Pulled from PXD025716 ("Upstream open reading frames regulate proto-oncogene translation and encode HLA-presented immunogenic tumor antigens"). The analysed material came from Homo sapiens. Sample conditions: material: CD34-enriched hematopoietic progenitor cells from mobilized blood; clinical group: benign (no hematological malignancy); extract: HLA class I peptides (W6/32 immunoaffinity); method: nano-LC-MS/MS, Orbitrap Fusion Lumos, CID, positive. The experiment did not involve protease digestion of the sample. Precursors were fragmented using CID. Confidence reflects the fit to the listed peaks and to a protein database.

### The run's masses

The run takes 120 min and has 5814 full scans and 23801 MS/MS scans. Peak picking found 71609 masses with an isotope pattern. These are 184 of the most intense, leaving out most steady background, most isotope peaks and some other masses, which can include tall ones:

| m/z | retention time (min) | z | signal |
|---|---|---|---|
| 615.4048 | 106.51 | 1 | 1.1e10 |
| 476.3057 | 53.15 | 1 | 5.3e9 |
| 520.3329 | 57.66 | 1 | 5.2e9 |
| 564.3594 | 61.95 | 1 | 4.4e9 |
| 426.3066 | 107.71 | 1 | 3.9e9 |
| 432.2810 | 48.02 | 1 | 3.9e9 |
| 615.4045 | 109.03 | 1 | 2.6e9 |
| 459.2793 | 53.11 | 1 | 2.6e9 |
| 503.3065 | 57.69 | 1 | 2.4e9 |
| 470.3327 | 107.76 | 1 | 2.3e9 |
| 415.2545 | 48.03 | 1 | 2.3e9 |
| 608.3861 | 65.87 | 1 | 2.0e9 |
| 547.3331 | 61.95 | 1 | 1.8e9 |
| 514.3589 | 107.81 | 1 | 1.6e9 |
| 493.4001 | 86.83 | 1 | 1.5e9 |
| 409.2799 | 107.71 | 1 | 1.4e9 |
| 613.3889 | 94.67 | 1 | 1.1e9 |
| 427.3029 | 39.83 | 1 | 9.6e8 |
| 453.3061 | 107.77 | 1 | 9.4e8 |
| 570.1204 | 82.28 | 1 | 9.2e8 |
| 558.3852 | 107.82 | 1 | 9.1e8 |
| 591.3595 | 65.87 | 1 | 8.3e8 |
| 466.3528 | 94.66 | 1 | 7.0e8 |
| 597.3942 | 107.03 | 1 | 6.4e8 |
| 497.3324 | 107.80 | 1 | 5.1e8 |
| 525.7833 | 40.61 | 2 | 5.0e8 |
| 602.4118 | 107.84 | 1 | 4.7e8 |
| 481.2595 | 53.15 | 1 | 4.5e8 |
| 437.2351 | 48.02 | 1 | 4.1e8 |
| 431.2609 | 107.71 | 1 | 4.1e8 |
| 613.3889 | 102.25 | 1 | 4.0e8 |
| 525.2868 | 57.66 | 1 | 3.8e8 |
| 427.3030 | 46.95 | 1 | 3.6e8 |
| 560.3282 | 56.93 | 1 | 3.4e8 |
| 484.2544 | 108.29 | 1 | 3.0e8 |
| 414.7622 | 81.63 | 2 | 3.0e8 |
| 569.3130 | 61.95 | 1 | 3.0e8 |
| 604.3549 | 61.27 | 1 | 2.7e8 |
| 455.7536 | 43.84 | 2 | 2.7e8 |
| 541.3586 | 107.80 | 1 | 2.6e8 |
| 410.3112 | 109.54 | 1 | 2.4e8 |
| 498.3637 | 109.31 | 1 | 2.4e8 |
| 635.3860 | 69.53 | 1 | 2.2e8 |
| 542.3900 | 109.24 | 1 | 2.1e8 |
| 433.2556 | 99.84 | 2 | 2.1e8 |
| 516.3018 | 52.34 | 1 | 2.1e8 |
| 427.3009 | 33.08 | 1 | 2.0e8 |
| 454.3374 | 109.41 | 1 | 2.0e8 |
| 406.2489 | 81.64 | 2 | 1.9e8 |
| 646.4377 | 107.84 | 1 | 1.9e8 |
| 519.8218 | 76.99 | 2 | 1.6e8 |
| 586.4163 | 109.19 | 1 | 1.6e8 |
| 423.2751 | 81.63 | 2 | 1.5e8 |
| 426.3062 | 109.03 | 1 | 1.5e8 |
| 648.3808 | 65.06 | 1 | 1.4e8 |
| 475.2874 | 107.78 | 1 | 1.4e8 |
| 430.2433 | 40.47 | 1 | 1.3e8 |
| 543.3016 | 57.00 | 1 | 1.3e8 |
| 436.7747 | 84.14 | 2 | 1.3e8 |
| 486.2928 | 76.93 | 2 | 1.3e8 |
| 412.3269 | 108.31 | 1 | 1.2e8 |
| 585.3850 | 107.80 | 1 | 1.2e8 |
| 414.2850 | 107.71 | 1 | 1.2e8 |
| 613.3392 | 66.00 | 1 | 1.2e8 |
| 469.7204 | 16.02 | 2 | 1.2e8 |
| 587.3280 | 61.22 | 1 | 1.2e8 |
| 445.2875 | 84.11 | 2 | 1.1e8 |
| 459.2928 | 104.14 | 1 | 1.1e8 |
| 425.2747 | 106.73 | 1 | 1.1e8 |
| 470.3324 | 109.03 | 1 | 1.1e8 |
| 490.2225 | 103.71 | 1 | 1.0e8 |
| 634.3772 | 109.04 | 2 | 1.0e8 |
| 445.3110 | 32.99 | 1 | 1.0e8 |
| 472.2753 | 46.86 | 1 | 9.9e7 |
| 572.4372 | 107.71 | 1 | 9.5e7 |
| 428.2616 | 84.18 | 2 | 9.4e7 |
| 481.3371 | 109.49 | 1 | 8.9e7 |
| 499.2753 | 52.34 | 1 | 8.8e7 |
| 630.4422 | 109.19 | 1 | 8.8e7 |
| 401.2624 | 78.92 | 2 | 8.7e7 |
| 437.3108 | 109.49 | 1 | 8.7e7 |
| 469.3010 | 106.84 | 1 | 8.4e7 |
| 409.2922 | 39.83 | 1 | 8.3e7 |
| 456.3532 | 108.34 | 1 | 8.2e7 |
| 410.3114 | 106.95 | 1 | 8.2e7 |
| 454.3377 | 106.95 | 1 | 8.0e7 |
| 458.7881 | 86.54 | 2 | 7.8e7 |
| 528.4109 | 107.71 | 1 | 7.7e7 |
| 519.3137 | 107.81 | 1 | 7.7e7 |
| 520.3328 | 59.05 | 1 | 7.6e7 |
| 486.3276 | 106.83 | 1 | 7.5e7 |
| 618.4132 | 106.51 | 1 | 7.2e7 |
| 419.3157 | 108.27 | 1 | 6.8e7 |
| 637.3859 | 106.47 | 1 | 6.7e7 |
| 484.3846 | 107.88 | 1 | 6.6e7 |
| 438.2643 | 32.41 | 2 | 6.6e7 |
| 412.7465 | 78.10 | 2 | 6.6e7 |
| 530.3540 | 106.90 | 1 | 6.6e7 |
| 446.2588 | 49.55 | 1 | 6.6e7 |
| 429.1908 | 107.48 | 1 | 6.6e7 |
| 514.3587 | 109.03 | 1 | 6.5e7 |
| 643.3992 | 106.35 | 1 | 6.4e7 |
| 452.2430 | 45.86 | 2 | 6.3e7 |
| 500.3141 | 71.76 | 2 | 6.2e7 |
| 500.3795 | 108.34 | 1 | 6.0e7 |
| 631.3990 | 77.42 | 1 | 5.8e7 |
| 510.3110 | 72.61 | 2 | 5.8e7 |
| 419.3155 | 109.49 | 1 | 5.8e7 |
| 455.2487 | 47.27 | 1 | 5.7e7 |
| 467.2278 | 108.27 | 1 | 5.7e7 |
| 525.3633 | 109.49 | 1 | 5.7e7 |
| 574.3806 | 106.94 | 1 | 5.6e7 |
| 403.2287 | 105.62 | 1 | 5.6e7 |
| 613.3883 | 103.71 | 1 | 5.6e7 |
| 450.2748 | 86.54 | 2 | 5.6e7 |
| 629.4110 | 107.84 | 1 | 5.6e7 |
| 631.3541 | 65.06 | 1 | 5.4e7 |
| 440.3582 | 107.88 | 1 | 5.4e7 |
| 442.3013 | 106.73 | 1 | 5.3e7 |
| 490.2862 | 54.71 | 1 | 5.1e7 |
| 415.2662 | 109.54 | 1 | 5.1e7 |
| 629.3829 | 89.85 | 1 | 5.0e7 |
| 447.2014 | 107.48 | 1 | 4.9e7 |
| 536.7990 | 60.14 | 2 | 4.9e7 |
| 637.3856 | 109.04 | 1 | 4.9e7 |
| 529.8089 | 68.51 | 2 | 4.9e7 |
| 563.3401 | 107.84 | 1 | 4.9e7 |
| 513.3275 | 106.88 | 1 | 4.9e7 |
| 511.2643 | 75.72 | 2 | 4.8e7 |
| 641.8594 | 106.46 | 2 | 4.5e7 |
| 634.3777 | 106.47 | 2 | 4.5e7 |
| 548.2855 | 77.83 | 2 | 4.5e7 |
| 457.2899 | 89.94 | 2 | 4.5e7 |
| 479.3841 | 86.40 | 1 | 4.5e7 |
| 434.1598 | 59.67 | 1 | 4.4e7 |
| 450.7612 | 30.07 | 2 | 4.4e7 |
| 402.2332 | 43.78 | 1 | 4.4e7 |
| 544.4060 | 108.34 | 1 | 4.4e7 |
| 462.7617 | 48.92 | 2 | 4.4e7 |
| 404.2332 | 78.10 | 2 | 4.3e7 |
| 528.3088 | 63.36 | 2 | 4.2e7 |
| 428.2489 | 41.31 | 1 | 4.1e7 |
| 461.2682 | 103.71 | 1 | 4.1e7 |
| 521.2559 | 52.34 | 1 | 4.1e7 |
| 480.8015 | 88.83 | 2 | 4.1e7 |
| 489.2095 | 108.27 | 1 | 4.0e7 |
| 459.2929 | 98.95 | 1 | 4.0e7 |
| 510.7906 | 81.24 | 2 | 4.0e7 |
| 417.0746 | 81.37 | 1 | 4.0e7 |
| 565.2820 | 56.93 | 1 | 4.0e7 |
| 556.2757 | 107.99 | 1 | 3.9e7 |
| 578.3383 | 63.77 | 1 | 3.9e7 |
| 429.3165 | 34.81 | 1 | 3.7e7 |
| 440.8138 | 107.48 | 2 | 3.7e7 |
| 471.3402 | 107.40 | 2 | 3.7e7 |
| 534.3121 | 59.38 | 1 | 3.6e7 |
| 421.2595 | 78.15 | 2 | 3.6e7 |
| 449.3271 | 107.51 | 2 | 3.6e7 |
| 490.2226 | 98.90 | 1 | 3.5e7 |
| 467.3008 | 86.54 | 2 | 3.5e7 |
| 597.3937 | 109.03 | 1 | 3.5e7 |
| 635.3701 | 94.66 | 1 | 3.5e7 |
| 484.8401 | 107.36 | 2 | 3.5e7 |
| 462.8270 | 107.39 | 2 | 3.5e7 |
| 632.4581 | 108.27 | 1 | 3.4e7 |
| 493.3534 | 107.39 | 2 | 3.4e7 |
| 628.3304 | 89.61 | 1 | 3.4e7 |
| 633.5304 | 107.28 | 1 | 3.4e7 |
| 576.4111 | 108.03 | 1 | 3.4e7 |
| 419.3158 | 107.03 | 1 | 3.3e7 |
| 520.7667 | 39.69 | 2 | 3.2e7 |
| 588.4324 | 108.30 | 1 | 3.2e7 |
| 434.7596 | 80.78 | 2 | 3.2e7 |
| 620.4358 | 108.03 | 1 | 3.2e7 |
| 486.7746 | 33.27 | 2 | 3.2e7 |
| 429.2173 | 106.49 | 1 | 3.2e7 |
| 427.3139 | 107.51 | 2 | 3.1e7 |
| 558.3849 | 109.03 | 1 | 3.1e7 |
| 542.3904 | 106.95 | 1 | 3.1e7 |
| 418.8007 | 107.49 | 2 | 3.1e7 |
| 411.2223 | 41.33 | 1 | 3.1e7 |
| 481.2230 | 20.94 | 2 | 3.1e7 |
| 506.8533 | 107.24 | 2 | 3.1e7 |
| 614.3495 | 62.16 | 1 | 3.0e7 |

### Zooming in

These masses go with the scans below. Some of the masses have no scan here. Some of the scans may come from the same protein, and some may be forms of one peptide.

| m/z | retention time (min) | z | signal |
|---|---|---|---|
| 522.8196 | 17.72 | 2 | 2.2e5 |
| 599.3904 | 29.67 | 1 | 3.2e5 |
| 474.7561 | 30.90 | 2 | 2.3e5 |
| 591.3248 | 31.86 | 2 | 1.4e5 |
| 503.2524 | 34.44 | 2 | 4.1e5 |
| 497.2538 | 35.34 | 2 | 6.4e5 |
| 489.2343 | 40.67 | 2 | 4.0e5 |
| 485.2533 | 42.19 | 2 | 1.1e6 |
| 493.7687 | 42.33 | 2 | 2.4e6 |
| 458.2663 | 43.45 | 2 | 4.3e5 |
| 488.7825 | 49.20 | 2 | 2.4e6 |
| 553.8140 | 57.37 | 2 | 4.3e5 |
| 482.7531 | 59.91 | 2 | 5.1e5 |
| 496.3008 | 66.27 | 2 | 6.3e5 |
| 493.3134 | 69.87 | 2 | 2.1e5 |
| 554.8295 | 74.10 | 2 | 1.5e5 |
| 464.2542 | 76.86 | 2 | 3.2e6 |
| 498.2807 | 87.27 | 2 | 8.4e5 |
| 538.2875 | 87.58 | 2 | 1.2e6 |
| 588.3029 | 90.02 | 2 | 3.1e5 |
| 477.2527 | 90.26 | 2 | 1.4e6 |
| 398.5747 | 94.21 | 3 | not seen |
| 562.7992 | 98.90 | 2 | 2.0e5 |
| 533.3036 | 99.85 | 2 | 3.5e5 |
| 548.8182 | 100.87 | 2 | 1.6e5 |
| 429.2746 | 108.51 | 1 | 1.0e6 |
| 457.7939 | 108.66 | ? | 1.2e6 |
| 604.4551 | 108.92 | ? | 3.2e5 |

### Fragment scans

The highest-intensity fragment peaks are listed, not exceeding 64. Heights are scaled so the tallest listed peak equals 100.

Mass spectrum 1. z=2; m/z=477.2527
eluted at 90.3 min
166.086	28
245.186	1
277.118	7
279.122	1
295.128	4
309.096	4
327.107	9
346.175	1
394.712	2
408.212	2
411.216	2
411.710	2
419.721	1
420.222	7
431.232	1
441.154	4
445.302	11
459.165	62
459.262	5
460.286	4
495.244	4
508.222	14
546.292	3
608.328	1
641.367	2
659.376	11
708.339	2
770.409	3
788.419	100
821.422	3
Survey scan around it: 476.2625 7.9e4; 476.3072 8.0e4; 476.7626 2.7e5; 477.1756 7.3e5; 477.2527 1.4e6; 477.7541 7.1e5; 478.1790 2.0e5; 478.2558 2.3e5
Fragment annotation:
166.09: y1
295.13: y2
408.21: y3
495.24: y4
608.33: y5
346.18: b3
459.26: b4
546.29: b5
659.38: b6
788.42: b7
277.12: y2-H2O
641.37: b6-H2O
770.41: b7-H2O
Assignment: FPTISLEF
Estimated confidence: 99%

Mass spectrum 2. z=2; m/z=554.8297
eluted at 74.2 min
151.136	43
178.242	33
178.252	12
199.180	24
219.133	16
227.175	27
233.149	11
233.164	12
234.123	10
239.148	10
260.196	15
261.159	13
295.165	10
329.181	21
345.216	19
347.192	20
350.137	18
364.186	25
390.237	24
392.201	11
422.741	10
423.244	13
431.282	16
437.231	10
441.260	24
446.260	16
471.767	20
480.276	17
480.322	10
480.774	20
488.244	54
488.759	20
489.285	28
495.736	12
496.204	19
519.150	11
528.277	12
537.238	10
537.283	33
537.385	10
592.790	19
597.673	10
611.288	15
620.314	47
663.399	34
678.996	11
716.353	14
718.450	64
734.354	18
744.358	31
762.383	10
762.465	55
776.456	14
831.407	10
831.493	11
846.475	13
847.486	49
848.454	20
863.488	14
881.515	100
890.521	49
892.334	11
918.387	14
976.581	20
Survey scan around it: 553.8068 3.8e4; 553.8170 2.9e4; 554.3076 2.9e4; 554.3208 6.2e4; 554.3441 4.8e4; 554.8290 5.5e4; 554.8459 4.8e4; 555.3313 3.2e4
Fragment annotation:
219.13: y2
347.19: y3
446.26: y4
437.23: b3
663.40: b5
762.47: b6
890.52: b7
489.29: b8²⁺
329.18: y3-H2O
480.28: b8-H2O²⁺
480.77: b8-NH3²⁺
Assignment: IHWIIVQSL
Estimated confidence: 99%

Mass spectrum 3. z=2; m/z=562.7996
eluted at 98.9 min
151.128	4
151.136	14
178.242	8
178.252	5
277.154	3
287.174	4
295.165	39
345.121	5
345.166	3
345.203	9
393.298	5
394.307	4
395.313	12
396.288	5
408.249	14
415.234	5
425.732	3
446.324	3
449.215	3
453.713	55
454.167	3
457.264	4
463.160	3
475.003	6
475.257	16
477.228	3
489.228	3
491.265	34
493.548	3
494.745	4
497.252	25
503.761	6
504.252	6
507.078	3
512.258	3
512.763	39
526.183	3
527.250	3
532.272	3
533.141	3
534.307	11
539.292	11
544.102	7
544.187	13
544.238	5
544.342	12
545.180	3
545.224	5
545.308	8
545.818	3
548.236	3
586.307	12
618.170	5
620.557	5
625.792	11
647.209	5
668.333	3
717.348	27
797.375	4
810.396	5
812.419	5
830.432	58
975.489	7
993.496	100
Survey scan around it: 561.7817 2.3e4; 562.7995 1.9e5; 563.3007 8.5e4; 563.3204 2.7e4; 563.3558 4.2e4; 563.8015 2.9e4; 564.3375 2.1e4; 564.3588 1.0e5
Fragment annotation:
295.17: y2
408.25: y3
539.29: y4
668.33: y5
797.38: y6
457.26: b4
586.31: b5
717.35: b6
830.43: b7
993.50: b8
277.15: y2-H2O
812.42: b7-H2O
975.49: b8-H2O
Assignment: TLIEEMLYL
Estimated confidence: 99%

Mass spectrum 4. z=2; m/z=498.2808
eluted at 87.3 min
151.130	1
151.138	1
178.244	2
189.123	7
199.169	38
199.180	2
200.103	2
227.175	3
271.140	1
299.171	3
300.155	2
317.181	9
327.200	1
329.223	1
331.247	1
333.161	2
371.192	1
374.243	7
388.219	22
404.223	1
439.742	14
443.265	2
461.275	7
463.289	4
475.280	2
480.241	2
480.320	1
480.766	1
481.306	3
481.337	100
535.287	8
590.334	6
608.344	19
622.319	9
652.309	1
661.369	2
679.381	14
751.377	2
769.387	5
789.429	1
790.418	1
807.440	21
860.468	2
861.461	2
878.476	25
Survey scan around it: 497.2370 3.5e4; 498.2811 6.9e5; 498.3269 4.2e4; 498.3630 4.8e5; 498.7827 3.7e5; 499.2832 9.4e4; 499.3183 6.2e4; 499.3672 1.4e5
Fragment annotation:
189.12: y2
317.18: y3
388.22: y4
535.29: y5
622.32: y6
769.39: y7
227.18: b2
374.24: b3
461.28: b4
608.34: b5
679.38: b6
807.44: b7
878.48: b8
299.17: y3-H2O
300.16: y3-NH3
371.19: y4-NH3
751.38: y7-H2O
443.27: b4-H2O
590.33: b5-H2O
661.37: b6-H2O
789.43: b7-H2O
790.42: b7-NH3
860.47: b8-H2O
199.18: a2
200.10: internal-AQ
271.14: internal-AQA
Assignment: LLFSFAQAV
Estimated confidence: 99%

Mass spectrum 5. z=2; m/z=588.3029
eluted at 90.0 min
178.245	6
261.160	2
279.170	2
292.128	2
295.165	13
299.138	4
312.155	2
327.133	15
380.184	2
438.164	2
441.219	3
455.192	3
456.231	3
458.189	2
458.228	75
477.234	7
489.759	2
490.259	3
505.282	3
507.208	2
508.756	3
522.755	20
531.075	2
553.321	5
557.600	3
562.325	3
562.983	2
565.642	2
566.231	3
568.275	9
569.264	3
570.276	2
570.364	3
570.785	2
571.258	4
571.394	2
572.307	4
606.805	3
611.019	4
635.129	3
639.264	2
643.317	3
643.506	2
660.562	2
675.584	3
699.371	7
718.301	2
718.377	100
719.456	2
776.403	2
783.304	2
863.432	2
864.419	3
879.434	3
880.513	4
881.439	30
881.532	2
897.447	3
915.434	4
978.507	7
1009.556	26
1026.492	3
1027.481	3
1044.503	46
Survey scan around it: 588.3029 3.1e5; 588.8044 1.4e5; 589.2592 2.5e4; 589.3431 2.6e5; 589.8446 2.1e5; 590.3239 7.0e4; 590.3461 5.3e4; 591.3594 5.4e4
Fragment annotation:
295.17: y2
458.23: y3
699.37: y5
261.16: b2
477.23: b4
718.38: b6
881.44: b7
1044.50: b8
568.28: y4-H2O
569.26: y4-NH3
572.31: b5-H2O
863.43: b7-H2O
864.42: b7-NH3
1026.49: b8-H2O
1027.48: b8-NH3
292.13: internal-QY
299.14: internal-YY-CO
327.13: internal-YY
455.19: internal-QYY
Assignment: FLSELQYYL
Estimated confidence: 99%

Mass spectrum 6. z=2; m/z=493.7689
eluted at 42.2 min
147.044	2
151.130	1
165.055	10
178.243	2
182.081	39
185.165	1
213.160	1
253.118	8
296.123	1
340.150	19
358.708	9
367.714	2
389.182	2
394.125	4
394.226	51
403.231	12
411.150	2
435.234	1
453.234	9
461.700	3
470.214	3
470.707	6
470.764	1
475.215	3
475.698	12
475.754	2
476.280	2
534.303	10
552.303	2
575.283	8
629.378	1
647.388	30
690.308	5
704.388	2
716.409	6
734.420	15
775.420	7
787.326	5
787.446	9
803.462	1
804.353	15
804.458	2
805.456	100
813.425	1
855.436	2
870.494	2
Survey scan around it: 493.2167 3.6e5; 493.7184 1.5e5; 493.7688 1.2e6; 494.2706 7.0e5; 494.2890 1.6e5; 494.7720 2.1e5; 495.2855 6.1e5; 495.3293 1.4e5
Fragment annotation:
182.08: y1
253.12: y2
340.15: y3
453.23: y4
552.30: y5
435.23: b4
534.30: b5
647.39: b6
734.42: b7
367.71: b7²⁺
805.46: b8
403.23: b8²⁺
629.38: b6-H2O
716.41: b7-H2O
358.71: b7-H2O²⁺
787.45: b8-H2O
394.23: b8-H2O²⁺
185.17: internal-VI-CO
213.16: internal-VI
Assignment: HPTVVISAY
Estimated confidence: 99%

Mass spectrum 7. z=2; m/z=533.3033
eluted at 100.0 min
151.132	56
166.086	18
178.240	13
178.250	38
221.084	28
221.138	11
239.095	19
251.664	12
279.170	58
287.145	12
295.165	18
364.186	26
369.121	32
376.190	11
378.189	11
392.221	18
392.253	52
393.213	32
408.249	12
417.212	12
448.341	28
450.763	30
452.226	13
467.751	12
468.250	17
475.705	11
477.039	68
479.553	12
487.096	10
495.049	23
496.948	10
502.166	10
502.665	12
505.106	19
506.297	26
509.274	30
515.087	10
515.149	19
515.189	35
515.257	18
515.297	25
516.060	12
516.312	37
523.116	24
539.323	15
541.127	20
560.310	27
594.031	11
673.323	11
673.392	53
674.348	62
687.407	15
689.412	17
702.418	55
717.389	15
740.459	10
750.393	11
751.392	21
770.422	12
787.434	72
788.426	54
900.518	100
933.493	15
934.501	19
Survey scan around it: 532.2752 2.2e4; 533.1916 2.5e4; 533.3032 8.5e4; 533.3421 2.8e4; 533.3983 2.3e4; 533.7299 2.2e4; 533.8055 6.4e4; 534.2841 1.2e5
Fragment annotation:
279.17: y2
393.21: y3
506.30: y4
702.42: y6
364.19: b3
560.31: b5
673.39: b6
787.43: b7
934.50: b8
376.19: y3-NH3
Assignment: SLYPVLNFL
Estimated confidence: 99%

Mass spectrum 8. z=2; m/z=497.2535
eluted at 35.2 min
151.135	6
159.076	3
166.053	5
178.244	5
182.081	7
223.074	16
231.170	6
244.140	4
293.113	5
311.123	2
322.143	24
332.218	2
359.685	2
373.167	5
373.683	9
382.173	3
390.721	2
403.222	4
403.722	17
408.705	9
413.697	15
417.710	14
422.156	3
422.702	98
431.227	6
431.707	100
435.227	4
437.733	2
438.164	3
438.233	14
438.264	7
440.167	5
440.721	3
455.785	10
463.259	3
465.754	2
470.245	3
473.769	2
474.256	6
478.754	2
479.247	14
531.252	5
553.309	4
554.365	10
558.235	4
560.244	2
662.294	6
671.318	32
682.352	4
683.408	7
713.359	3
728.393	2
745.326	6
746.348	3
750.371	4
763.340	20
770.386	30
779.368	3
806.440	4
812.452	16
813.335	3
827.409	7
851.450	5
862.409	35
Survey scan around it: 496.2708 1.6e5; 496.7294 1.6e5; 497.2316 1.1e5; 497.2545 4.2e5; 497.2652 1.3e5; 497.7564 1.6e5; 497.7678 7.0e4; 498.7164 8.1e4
Fragment annotation:
231.17: y2
332.22: y3
463.26: y4
750.37: y7
244.14: b2
531.25: b5
662.29: b6
763.34: b7
382.17: b7²⁺
862.41: b8
431.71: b8²⁺
745.33: b7-H2O
373.17: b7-H2O²⁺
422.70: b8-H2O²⁺
159.08: internal-TG
Assignment: SRTGEMTVL
Estimated confidence: 98%
Probable second peptide in the scan: AAAKVLEEY (2+), giving y1 182.08, y2 311.12, y3 440.17, b6 554.37, b7 683.41, b8 812.45, y7 851.45

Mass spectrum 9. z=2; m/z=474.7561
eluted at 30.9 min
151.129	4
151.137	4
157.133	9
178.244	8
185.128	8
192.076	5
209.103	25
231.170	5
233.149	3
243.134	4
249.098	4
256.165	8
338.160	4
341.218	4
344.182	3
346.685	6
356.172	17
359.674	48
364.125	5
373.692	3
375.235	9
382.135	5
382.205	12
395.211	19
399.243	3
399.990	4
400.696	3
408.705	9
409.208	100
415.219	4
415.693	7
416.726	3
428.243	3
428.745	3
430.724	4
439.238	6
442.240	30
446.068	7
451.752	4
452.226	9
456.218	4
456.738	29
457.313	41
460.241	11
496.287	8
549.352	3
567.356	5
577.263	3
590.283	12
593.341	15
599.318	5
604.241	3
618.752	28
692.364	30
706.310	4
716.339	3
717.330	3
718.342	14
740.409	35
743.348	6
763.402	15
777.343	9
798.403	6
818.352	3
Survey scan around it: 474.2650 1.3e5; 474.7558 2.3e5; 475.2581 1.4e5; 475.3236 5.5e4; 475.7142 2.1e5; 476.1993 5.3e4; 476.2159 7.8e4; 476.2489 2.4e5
Fragment annotation:
231.17: y2
496.29: y4
593.34: y5
740.41: y6
439.24: y7²⁺
209.10: b2
356.17: b3
590.28: b5
718.34: b6
359.67: b6²⁺
409.21: b7²⁺
341.22: y3-H2O
430.72: y7-NH3²⁺
338.16: b3-H2O
400.70: b7-NH3²⁺
Assignment: AHFPHQVL
Estimated confidence: 99%
Probable second peptide in the scan: GLAEDSPKM (2+), giving y5 577.26, y6 706.31, y7 777.34, b8 798.40

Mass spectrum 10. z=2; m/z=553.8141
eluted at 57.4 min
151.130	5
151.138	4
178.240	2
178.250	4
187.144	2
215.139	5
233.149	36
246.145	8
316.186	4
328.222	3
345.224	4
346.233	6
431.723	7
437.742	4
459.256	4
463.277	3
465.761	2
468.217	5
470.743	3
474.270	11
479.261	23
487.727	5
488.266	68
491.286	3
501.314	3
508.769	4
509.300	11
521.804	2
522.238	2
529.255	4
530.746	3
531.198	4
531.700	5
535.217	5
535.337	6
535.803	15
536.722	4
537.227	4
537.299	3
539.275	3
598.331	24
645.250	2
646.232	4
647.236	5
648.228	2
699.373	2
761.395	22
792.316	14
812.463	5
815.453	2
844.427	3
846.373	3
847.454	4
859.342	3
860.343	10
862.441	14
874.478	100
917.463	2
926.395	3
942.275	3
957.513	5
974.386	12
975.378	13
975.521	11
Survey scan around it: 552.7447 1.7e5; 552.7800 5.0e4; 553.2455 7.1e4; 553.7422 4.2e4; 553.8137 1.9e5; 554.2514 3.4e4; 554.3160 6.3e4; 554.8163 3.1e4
Fragment annotation:
233.15: y2
346.23: y3
509.30: y4
598.33: b5
761.40: b6
874.48: b7
437.74: b7²⁺
975.52: b8
488.27: b8²⁺
215.14: y2-H2O
328.22: y3-H2O
491.29: y4-H2O
468.22: b4-NH3
957.51: b8-H2O
479.26: b8-H2O²⁺
Assignment: VRNDIYITL
Estimated confidence: 99%

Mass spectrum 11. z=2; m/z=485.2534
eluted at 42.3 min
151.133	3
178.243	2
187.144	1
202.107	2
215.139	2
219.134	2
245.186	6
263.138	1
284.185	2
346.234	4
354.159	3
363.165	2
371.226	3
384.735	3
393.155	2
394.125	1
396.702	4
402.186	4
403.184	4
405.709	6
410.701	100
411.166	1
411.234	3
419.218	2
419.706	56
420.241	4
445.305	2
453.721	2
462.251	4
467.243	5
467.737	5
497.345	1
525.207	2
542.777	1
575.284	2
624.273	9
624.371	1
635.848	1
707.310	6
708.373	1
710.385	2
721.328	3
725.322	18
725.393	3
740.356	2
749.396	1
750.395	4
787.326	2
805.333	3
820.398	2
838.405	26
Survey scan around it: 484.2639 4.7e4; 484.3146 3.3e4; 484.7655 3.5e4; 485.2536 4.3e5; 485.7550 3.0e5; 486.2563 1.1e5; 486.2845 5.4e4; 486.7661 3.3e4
Fragment annotation:
245.19: y2
346.23: y3
445.31: y4
525.21: b5
624.27: b6
725.32: b7
363.17: b7²⁺
838.41: b8
419.71: b8²⁺
707.31: b7-H2O
354.16: b7-H2O²⁺
820.40: b8-H2O
410.70: b8-H2O²⁺
187.14: internal-TI-CO
215.14: internal-TI
Assignment: DHSGQVTIL
Estimated confidence: 99%

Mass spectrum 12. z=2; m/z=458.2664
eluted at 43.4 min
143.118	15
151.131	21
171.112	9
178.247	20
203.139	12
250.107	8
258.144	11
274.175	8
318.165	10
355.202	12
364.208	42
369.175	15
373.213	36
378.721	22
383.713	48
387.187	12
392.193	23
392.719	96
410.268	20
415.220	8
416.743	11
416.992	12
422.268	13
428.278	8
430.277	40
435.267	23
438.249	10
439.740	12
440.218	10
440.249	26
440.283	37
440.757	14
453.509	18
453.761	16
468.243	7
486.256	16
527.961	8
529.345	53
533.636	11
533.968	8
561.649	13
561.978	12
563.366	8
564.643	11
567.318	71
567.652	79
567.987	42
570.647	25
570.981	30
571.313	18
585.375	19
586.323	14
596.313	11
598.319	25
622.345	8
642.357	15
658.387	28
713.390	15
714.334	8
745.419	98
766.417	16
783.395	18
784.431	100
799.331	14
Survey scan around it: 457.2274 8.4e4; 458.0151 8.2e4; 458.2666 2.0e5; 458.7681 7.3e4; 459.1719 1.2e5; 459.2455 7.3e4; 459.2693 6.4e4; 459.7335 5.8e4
Fragment annotation:
203.14: y2
274.18: y3
430.28: y4
529.35: y5
658.39: y6
745.42: y7
373.21: y7²⁺
171.11: b2
258.14: b3
387.19: b4
486.26: b5
642.36: b6
713.39: b7
784.43: b8
392.72: b8²⁺
364.21: y7-H2O²⁺
369.18: b4-H2O
468.24: b5-H2O
766.42: b8-H2O
383.71: b8-H2O²⁺
143.12: a2
Assignment: GLSEVRAAL
Estimated confidence: 99%
Probable second peptide in the scan: AMPDSPAEV (2+), giving y3 318.17, y4 415.22, y7 714.33, b8 799.33

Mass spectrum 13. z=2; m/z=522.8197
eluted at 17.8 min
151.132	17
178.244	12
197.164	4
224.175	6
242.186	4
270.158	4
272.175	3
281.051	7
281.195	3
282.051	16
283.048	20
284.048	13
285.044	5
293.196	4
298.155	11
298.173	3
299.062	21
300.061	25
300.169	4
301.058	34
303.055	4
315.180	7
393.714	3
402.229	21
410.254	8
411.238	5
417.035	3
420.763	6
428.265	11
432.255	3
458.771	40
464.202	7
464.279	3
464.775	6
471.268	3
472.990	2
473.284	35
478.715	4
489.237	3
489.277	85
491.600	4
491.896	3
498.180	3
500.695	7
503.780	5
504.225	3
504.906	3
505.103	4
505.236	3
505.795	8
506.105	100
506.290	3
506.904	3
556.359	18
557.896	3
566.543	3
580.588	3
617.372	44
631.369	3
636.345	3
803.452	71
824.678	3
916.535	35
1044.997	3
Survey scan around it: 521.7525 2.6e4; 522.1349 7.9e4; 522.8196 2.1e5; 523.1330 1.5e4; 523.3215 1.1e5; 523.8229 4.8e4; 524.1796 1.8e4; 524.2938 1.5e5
Fragment annotation:
432.26: y4
489.28: y5
617.37: y6
803.45: y7
402.23: y7²⁺
916.54: y8
458.77: y8²⁺
242.19: b2
428.27: b3
556.36: b4
420.76: b7²⁺
464.28: b8²⁺
471.27: y5-H2O
393.71: y7-NH3²⁺
224.18: b2-H2O
410.25: b3-H2O
411.24: b3-NH3
272.18: internal-LW-CO
300.17: internal-LW
315.18: internal-WK
Assignment: KLWKGARSV
Estimated confidence: 99%

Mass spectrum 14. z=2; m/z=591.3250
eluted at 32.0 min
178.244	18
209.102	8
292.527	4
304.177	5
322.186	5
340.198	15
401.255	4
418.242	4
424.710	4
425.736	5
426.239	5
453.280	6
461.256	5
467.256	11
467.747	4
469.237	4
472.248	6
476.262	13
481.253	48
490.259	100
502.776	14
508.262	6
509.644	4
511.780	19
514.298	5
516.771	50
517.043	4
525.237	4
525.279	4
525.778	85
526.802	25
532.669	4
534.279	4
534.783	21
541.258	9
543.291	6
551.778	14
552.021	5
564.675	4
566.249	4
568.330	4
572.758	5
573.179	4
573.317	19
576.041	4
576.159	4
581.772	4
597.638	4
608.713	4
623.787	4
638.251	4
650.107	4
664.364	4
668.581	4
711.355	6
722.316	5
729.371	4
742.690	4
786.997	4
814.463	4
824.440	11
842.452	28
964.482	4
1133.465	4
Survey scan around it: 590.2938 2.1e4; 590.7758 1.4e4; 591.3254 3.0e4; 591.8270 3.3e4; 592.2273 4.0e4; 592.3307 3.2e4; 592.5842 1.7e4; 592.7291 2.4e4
Fragment annotation:
340.20: y3
453.28: y4
526.80: y8²⁺
543.29: b4
729.37: b5
842.45: b6
490.26: b7²⁺
525.78: b8²⁺
322.19: y3-H2O
525.28: b4-H2O
711.36: b5-H2O
824.44: b6-H2O
481.25: b7-H2O²⁺
516.77: b8-H2O²⁺
209.10: internal-HA
Assignment: EREKWIHAL
Estimated confidence: 98%

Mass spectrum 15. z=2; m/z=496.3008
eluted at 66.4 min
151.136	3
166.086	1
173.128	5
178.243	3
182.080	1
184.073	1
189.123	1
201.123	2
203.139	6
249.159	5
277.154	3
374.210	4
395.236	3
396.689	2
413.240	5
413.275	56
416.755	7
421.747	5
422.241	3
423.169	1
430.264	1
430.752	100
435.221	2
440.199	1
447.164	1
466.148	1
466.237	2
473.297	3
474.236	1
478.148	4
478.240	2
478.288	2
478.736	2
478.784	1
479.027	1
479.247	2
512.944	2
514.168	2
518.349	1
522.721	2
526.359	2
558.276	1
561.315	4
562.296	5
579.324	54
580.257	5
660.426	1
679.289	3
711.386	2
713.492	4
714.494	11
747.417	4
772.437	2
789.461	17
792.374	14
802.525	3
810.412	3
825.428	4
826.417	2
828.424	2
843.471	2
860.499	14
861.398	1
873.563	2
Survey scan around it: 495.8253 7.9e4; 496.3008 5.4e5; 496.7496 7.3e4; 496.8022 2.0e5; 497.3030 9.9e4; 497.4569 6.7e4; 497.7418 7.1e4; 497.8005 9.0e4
Fragment annotation:
203.14: y2
413.28: y4
526.36: y5
466.24: b4
579.32: b5
789.46: b7
395.24: b7²⁺
860.50: b8
430.75: b8²⁺
561.32: b5-H2O
562.30: b5-NH3
772.44: b7-NH3
843.47: b8-NH3
421.75: b8-H2O²⁺
422.24: b8-NH3²⁺
173.13: internal-SI-CO
201.12: internal-SI
Assignment: QHSIIPLAL
Estimated confidence: 99%

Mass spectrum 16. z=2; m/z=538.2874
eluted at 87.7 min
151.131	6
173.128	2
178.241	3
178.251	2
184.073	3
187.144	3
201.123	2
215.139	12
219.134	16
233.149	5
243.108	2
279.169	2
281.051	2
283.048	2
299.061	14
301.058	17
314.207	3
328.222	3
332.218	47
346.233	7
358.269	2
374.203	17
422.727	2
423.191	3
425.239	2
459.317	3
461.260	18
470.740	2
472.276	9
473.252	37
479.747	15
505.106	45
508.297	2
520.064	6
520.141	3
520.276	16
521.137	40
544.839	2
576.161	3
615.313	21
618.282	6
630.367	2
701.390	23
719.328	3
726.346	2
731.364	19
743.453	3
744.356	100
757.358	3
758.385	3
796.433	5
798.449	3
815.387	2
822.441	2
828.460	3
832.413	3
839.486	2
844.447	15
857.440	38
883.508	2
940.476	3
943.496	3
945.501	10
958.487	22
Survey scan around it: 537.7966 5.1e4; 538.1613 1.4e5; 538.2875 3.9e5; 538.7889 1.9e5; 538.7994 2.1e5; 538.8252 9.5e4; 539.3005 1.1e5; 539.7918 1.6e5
Fragment annotation:
219.13: y2
332.22: y3
461.26: y4
615.31: b5
744.36: b6
857.44: b7
958.49: b8
201.12: y2-H2O
314.21: y3-H2O
758.39: y7-H2O
726.35: b6-H2O
940.48: b8-H2O
187.14: internal-IT-CO
215.14: internal-IT
Assignment: WLSDLEITV
Estimated confidence: 99%
Probable second peptide in the scan: IM(ox)EDIILTL (2+), giving y2 233.15, y3 346.23, y4 459.32, b5 618.28, b6 731.36, b7 844.45, b8 945.50

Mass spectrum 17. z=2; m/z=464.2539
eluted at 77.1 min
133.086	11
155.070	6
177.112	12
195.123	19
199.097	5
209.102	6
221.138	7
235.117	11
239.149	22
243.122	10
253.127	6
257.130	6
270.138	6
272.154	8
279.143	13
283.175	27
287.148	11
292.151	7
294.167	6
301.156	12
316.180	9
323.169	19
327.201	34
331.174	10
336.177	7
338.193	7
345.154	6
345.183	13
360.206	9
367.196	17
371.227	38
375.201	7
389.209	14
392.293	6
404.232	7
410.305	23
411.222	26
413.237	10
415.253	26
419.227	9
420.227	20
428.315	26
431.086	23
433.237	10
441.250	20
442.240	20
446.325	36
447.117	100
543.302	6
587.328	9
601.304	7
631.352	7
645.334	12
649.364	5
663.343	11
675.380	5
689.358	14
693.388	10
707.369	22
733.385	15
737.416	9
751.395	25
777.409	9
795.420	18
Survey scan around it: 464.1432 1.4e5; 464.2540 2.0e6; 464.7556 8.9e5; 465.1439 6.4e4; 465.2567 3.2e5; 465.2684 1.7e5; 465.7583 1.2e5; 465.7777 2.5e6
Fragment annotation: none made
Assignment: no reliable match

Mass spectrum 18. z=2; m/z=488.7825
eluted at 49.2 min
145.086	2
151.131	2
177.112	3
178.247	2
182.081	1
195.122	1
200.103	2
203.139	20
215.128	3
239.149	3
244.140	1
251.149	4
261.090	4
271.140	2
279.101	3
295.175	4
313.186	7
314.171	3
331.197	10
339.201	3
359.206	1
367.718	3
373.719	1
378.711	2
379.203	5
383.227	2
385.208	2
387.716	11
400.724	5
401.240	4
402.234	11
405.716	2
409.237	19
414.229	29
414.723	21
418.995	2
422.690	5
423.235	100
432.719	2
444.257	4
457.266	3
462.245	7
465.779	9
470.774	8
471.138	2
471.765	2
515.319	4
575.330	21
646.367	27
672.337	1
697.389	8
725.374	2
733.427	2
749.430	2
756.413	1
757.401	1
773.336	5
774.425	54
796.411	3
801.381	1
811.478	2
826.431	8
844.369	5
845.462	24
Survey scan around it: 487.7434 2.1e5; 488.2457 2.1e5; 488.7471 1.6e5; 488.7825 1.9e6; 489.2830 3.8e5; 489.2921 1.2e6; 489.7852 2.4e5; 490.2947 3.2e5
Fragment annotation:
203.14: y2
331.20: y3
402.23: y4
515.32: y5
733.43: y7
244.14: b2
462.25: b4
575.33: b5
646.37: b6
774.43: b7
387.72: b7²⁺
845.46: b8
423.24: b8²⁺
313.19: y3-H2O
314.17: y3-NH3
385.21: y4-NH3
756.41: b7-H2O
757.40: b7-NH3
378.71: b7-H2O²⁺
379.20: b7-NH3²⁺
414.23: b8-H2O²⁺
414.72: b8-NH3²⁺
200.10: internal-AQ
271.14: internal-AQA
Assignment: SRAFLAQAL
Estimated confidence: 99%

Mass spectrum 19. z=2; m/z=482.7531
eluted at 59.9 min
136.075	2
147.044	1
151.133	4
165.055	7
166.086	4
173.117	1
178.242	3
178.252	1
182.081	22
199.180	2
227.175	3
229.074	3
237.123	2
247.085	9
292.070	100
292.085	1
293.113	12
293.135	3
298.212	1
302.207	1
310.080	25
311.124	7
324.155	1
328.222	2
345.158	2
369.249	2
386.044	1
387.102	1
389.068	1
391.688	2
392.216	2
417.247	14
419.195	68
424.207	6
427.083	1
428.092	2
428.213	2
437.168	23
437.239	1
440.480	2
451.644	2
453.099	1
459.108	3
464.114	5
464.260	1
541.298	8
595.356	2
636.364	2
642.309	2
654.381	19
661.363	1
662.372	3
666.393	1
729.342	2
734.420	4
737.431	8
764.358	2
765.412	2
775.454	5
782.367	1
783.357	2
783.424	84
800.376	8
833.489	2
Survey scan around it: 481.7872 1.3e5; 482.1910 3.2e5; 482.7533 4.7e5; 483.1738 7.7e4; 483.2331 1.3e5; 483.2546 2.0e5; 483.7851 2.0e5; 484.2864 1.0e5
Fragment annotation:
182.08: y1
311.12: y2
424.21: y3
428.21: b5
541.30: b6
654.38: b7
783.42: b8
293.11: y2-H2O
765.41: b8-H2O
136.08: imm(Y)
Assignment: APATSILEY
Estimated confidence: 90%
Runners-up: QTTPLIEY, 10%
More than one peptide fits the precursor and some of the fragments.
Probable second peptide in the scan: ILAAIVNHL (2+), giving b2 227.18, b3 298.21, b4 369.25, y5 595.36, y6 666.39, y7 737.43

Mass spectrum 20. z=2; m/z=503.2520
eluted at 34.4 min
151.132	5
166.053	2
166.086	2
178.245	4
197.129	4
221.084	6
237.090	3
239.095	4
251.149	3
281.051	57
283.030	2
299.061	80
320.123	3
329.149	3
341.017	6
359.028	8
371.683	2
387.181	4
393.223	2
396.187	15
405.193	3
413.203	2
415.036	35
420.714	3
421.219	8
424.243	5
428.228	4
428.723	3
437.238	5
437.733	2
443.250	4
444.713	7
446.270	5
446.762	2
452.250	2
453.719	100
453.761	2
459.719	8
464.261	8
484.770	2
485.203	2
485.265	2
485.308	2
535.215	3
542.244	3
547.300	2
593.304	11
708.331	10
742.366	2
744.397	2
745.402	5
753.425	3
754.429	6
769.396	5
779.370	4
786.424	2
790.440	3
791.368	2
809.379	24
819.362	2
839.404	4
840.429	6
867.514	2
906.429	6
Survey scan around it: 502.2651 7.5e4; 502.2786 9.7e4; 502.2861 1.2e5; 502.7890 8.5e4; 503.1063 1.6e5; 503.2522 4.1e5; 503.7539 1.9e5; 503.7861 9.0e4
Fragment annotation:
166.09: y1
393.22: y3
464.26: y4
593.30: y5
708.33: y6
809.38: y7
405.19: y7²⁺
906.43: y8
453.72: y8²⁺
197.13: b2
413.20: b4
542.24: b5
840.43: b8
420.71: b8²⁺
791.37: y7-H2O
396.19: y7-H2O²⁺
444.71: y8-H2O²⁺
428.23: internal-EARA
Assignment: VPTDEARAF
Estimated confidence: 99%

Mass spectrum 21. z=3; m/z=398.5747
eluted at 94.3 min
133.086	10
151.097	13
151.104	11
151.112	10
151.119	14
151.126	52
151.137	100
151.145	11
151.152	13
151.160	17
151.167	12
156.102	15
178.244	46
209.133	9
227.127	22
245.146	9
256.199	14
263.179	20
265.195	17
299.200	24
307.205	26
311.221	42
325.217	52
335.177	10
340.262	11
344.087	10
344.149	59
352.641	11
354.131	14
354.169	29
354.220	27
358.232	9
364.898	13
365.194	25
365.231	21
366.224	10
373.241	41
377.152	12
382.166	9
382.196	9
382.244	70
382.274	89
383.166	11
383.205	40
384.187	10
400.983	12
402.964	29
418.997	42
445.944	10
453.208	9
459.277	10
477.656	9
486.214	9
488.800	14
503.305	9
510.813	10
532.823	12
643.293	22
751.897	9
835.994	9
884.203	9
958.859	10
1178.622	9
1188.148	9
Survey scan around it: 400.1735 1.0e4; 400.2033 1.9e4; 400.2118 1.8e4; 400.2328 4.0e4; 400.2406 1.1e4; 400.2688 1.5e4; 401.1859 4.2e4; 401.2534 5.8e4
Fragment annotation: none made
Assignment: none found

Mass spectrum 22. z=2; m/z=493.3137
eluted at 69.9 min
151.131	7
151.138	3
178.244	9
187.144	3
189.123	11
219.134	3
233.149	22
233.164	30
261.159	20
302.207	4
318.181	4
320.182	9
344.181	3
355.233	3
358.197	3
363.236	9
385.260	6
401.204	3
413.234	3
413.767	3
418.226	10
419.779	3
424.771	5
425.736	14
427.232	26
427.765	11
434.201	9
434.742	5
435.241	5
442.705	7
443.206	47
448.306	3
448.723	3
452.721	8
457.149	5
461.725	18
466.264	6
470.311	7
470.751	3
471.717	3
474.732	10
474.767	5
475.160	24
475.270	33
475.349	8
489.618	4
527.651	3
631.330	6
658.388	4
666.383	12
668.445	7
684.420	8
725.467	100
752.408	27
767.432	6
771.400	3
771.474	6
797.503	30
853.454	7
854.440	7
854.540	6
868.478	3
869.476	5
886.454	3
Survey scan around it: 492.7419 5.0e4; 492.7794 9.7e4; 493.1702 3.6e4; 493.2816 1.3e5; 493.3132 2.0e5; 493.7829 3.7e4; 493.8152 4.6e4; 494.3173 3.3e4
Fragment annotation:
189.12: y2
302.21: y3
668.45: y6
725.47: y7
363.24: y7²⁺
419.78: y8²⁺
261.16: b2
318.18: b3
684.42: b6
797.50: b7
427.77: b8²⁺
233.16: a2
Assignment: FLGPRIIGL
Estimated confidence: 99%

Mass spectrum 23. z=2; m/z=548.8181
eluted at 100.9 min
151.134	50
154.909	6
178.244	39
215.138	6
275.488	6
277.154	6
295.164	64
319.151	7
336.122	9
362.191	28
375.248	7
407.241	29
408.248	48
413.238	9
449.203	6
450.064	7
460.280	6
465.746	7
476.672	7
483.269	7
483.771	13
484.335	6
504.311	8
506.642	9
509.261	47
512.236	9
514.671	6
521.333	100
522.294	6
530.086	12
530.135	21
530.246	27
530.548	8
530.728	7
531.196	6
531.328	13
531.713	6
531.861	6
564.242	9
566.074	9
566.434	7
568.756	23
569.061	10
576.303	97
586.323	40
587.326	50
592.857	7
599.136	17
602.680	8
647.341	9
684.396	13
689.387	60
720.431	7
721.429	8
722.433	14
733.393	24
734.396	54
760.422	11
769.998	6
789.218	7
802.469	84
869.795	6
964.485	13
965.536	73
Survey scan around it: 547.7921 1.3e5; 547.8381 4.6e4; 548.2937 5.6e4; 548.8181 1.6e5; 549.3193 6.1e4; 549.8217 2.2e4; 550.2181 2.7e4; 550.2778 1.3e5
Fragment annotation:
295.16: y2
408.25: y3
521.33: y4
684.40: y5
413.24: b4
576.30: b5
689.39: b6
802.47: b7
965.54: b8
277.15: y2-H2O
Assignment: LLDAYLLYI
Estimated confidence: 99%
Probable second peptide in the scan: FLPDIFTEL (2+), giving y3 362.19, y4 509.26, b5 586.32, b6 733.39

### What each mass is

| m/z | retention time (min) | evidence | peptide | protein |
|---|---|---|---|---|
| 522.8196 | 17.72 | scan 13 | KLWKGARSV | UBR2 |
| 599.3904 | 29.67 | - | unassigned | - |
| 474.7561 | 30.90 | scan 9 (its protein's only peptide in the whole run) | AHFPHQVL | G6PC3 (rests on one peptide) |
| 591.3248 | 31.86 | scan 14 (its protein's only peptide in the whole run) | EREKWIHAL | OSBPL9 (rests on one peptide) |
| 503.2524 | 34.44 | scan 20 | VPTDEARAF | RAB11A (or a close relative) |
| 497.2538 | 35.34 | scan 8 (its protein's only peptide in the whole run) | SRTGEMTVL | POLR3D (rests on one peptide) |
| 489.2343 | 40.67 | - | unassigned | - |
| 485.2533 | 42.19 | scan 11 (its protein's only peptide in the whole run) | DHSGQVTIL | WDFY2 (rests on one peptide) |
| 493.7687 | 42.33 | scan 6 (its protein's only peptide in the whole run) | HPTVVISAY | CCT3 (rests on one peptide) |
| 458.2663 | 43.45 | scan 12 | GLSEVRAAL | ERMP1 |
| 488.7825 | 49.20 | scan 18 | SRAFLAQAL | TMEM33 |
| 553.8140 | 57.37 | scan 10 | VRNDIYITL | DOCK2 |
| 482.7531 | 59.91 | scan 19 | APATSILEY | QKI |
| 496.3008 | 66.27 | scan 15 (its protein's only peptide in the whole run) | QHSIIPLAL | TNS1 (rests on one peptide) |
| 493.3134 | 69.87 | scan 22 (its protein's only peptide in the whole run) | FLGPRIIGL | GAPT (rests on one peptide) |
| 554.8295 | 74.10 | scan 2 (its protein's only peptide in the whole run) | IHWIIVQSL | TTLL1 (rests on one peptide) |
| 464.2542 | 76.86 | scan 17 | unassigned | - |
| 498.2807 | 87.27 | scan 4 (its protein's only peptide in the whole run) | LLFSFAQAV | TALDO1 (rests on one peptide) |
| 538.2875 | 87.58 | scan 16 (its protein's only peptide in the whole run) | WLSDLEITV | KLHL11 (rests on one peptide) |
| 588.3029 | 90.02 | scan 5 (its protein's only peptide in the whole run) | FLSELQYYL | ERGIC3 (rests on one peptide) |
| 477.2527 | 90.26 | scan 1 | FPTISLEF | FDFT1 |
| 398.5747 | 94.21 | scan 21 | unassigned | - |
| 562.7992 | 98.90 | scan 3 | TLIEEMLYL | UBR2 |
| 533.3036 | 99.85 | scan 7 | SLYPVLNFL | PIGS |
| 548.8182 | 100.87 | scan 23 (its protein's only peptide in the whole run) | LLDAYLLYI | DAD1 (rests on one peptide) |
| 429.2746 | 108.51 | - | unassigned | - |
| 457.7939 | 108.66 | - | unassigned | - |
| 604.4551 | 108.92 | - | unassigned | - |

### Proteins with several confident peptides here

- Scans 3 and 13: 2 peptides of E3 ubiquitin-protein ligase UBR2 (UBR2, Q8IWV8). These scans cover residues 361-369 and 748-756 of its 1755 residues.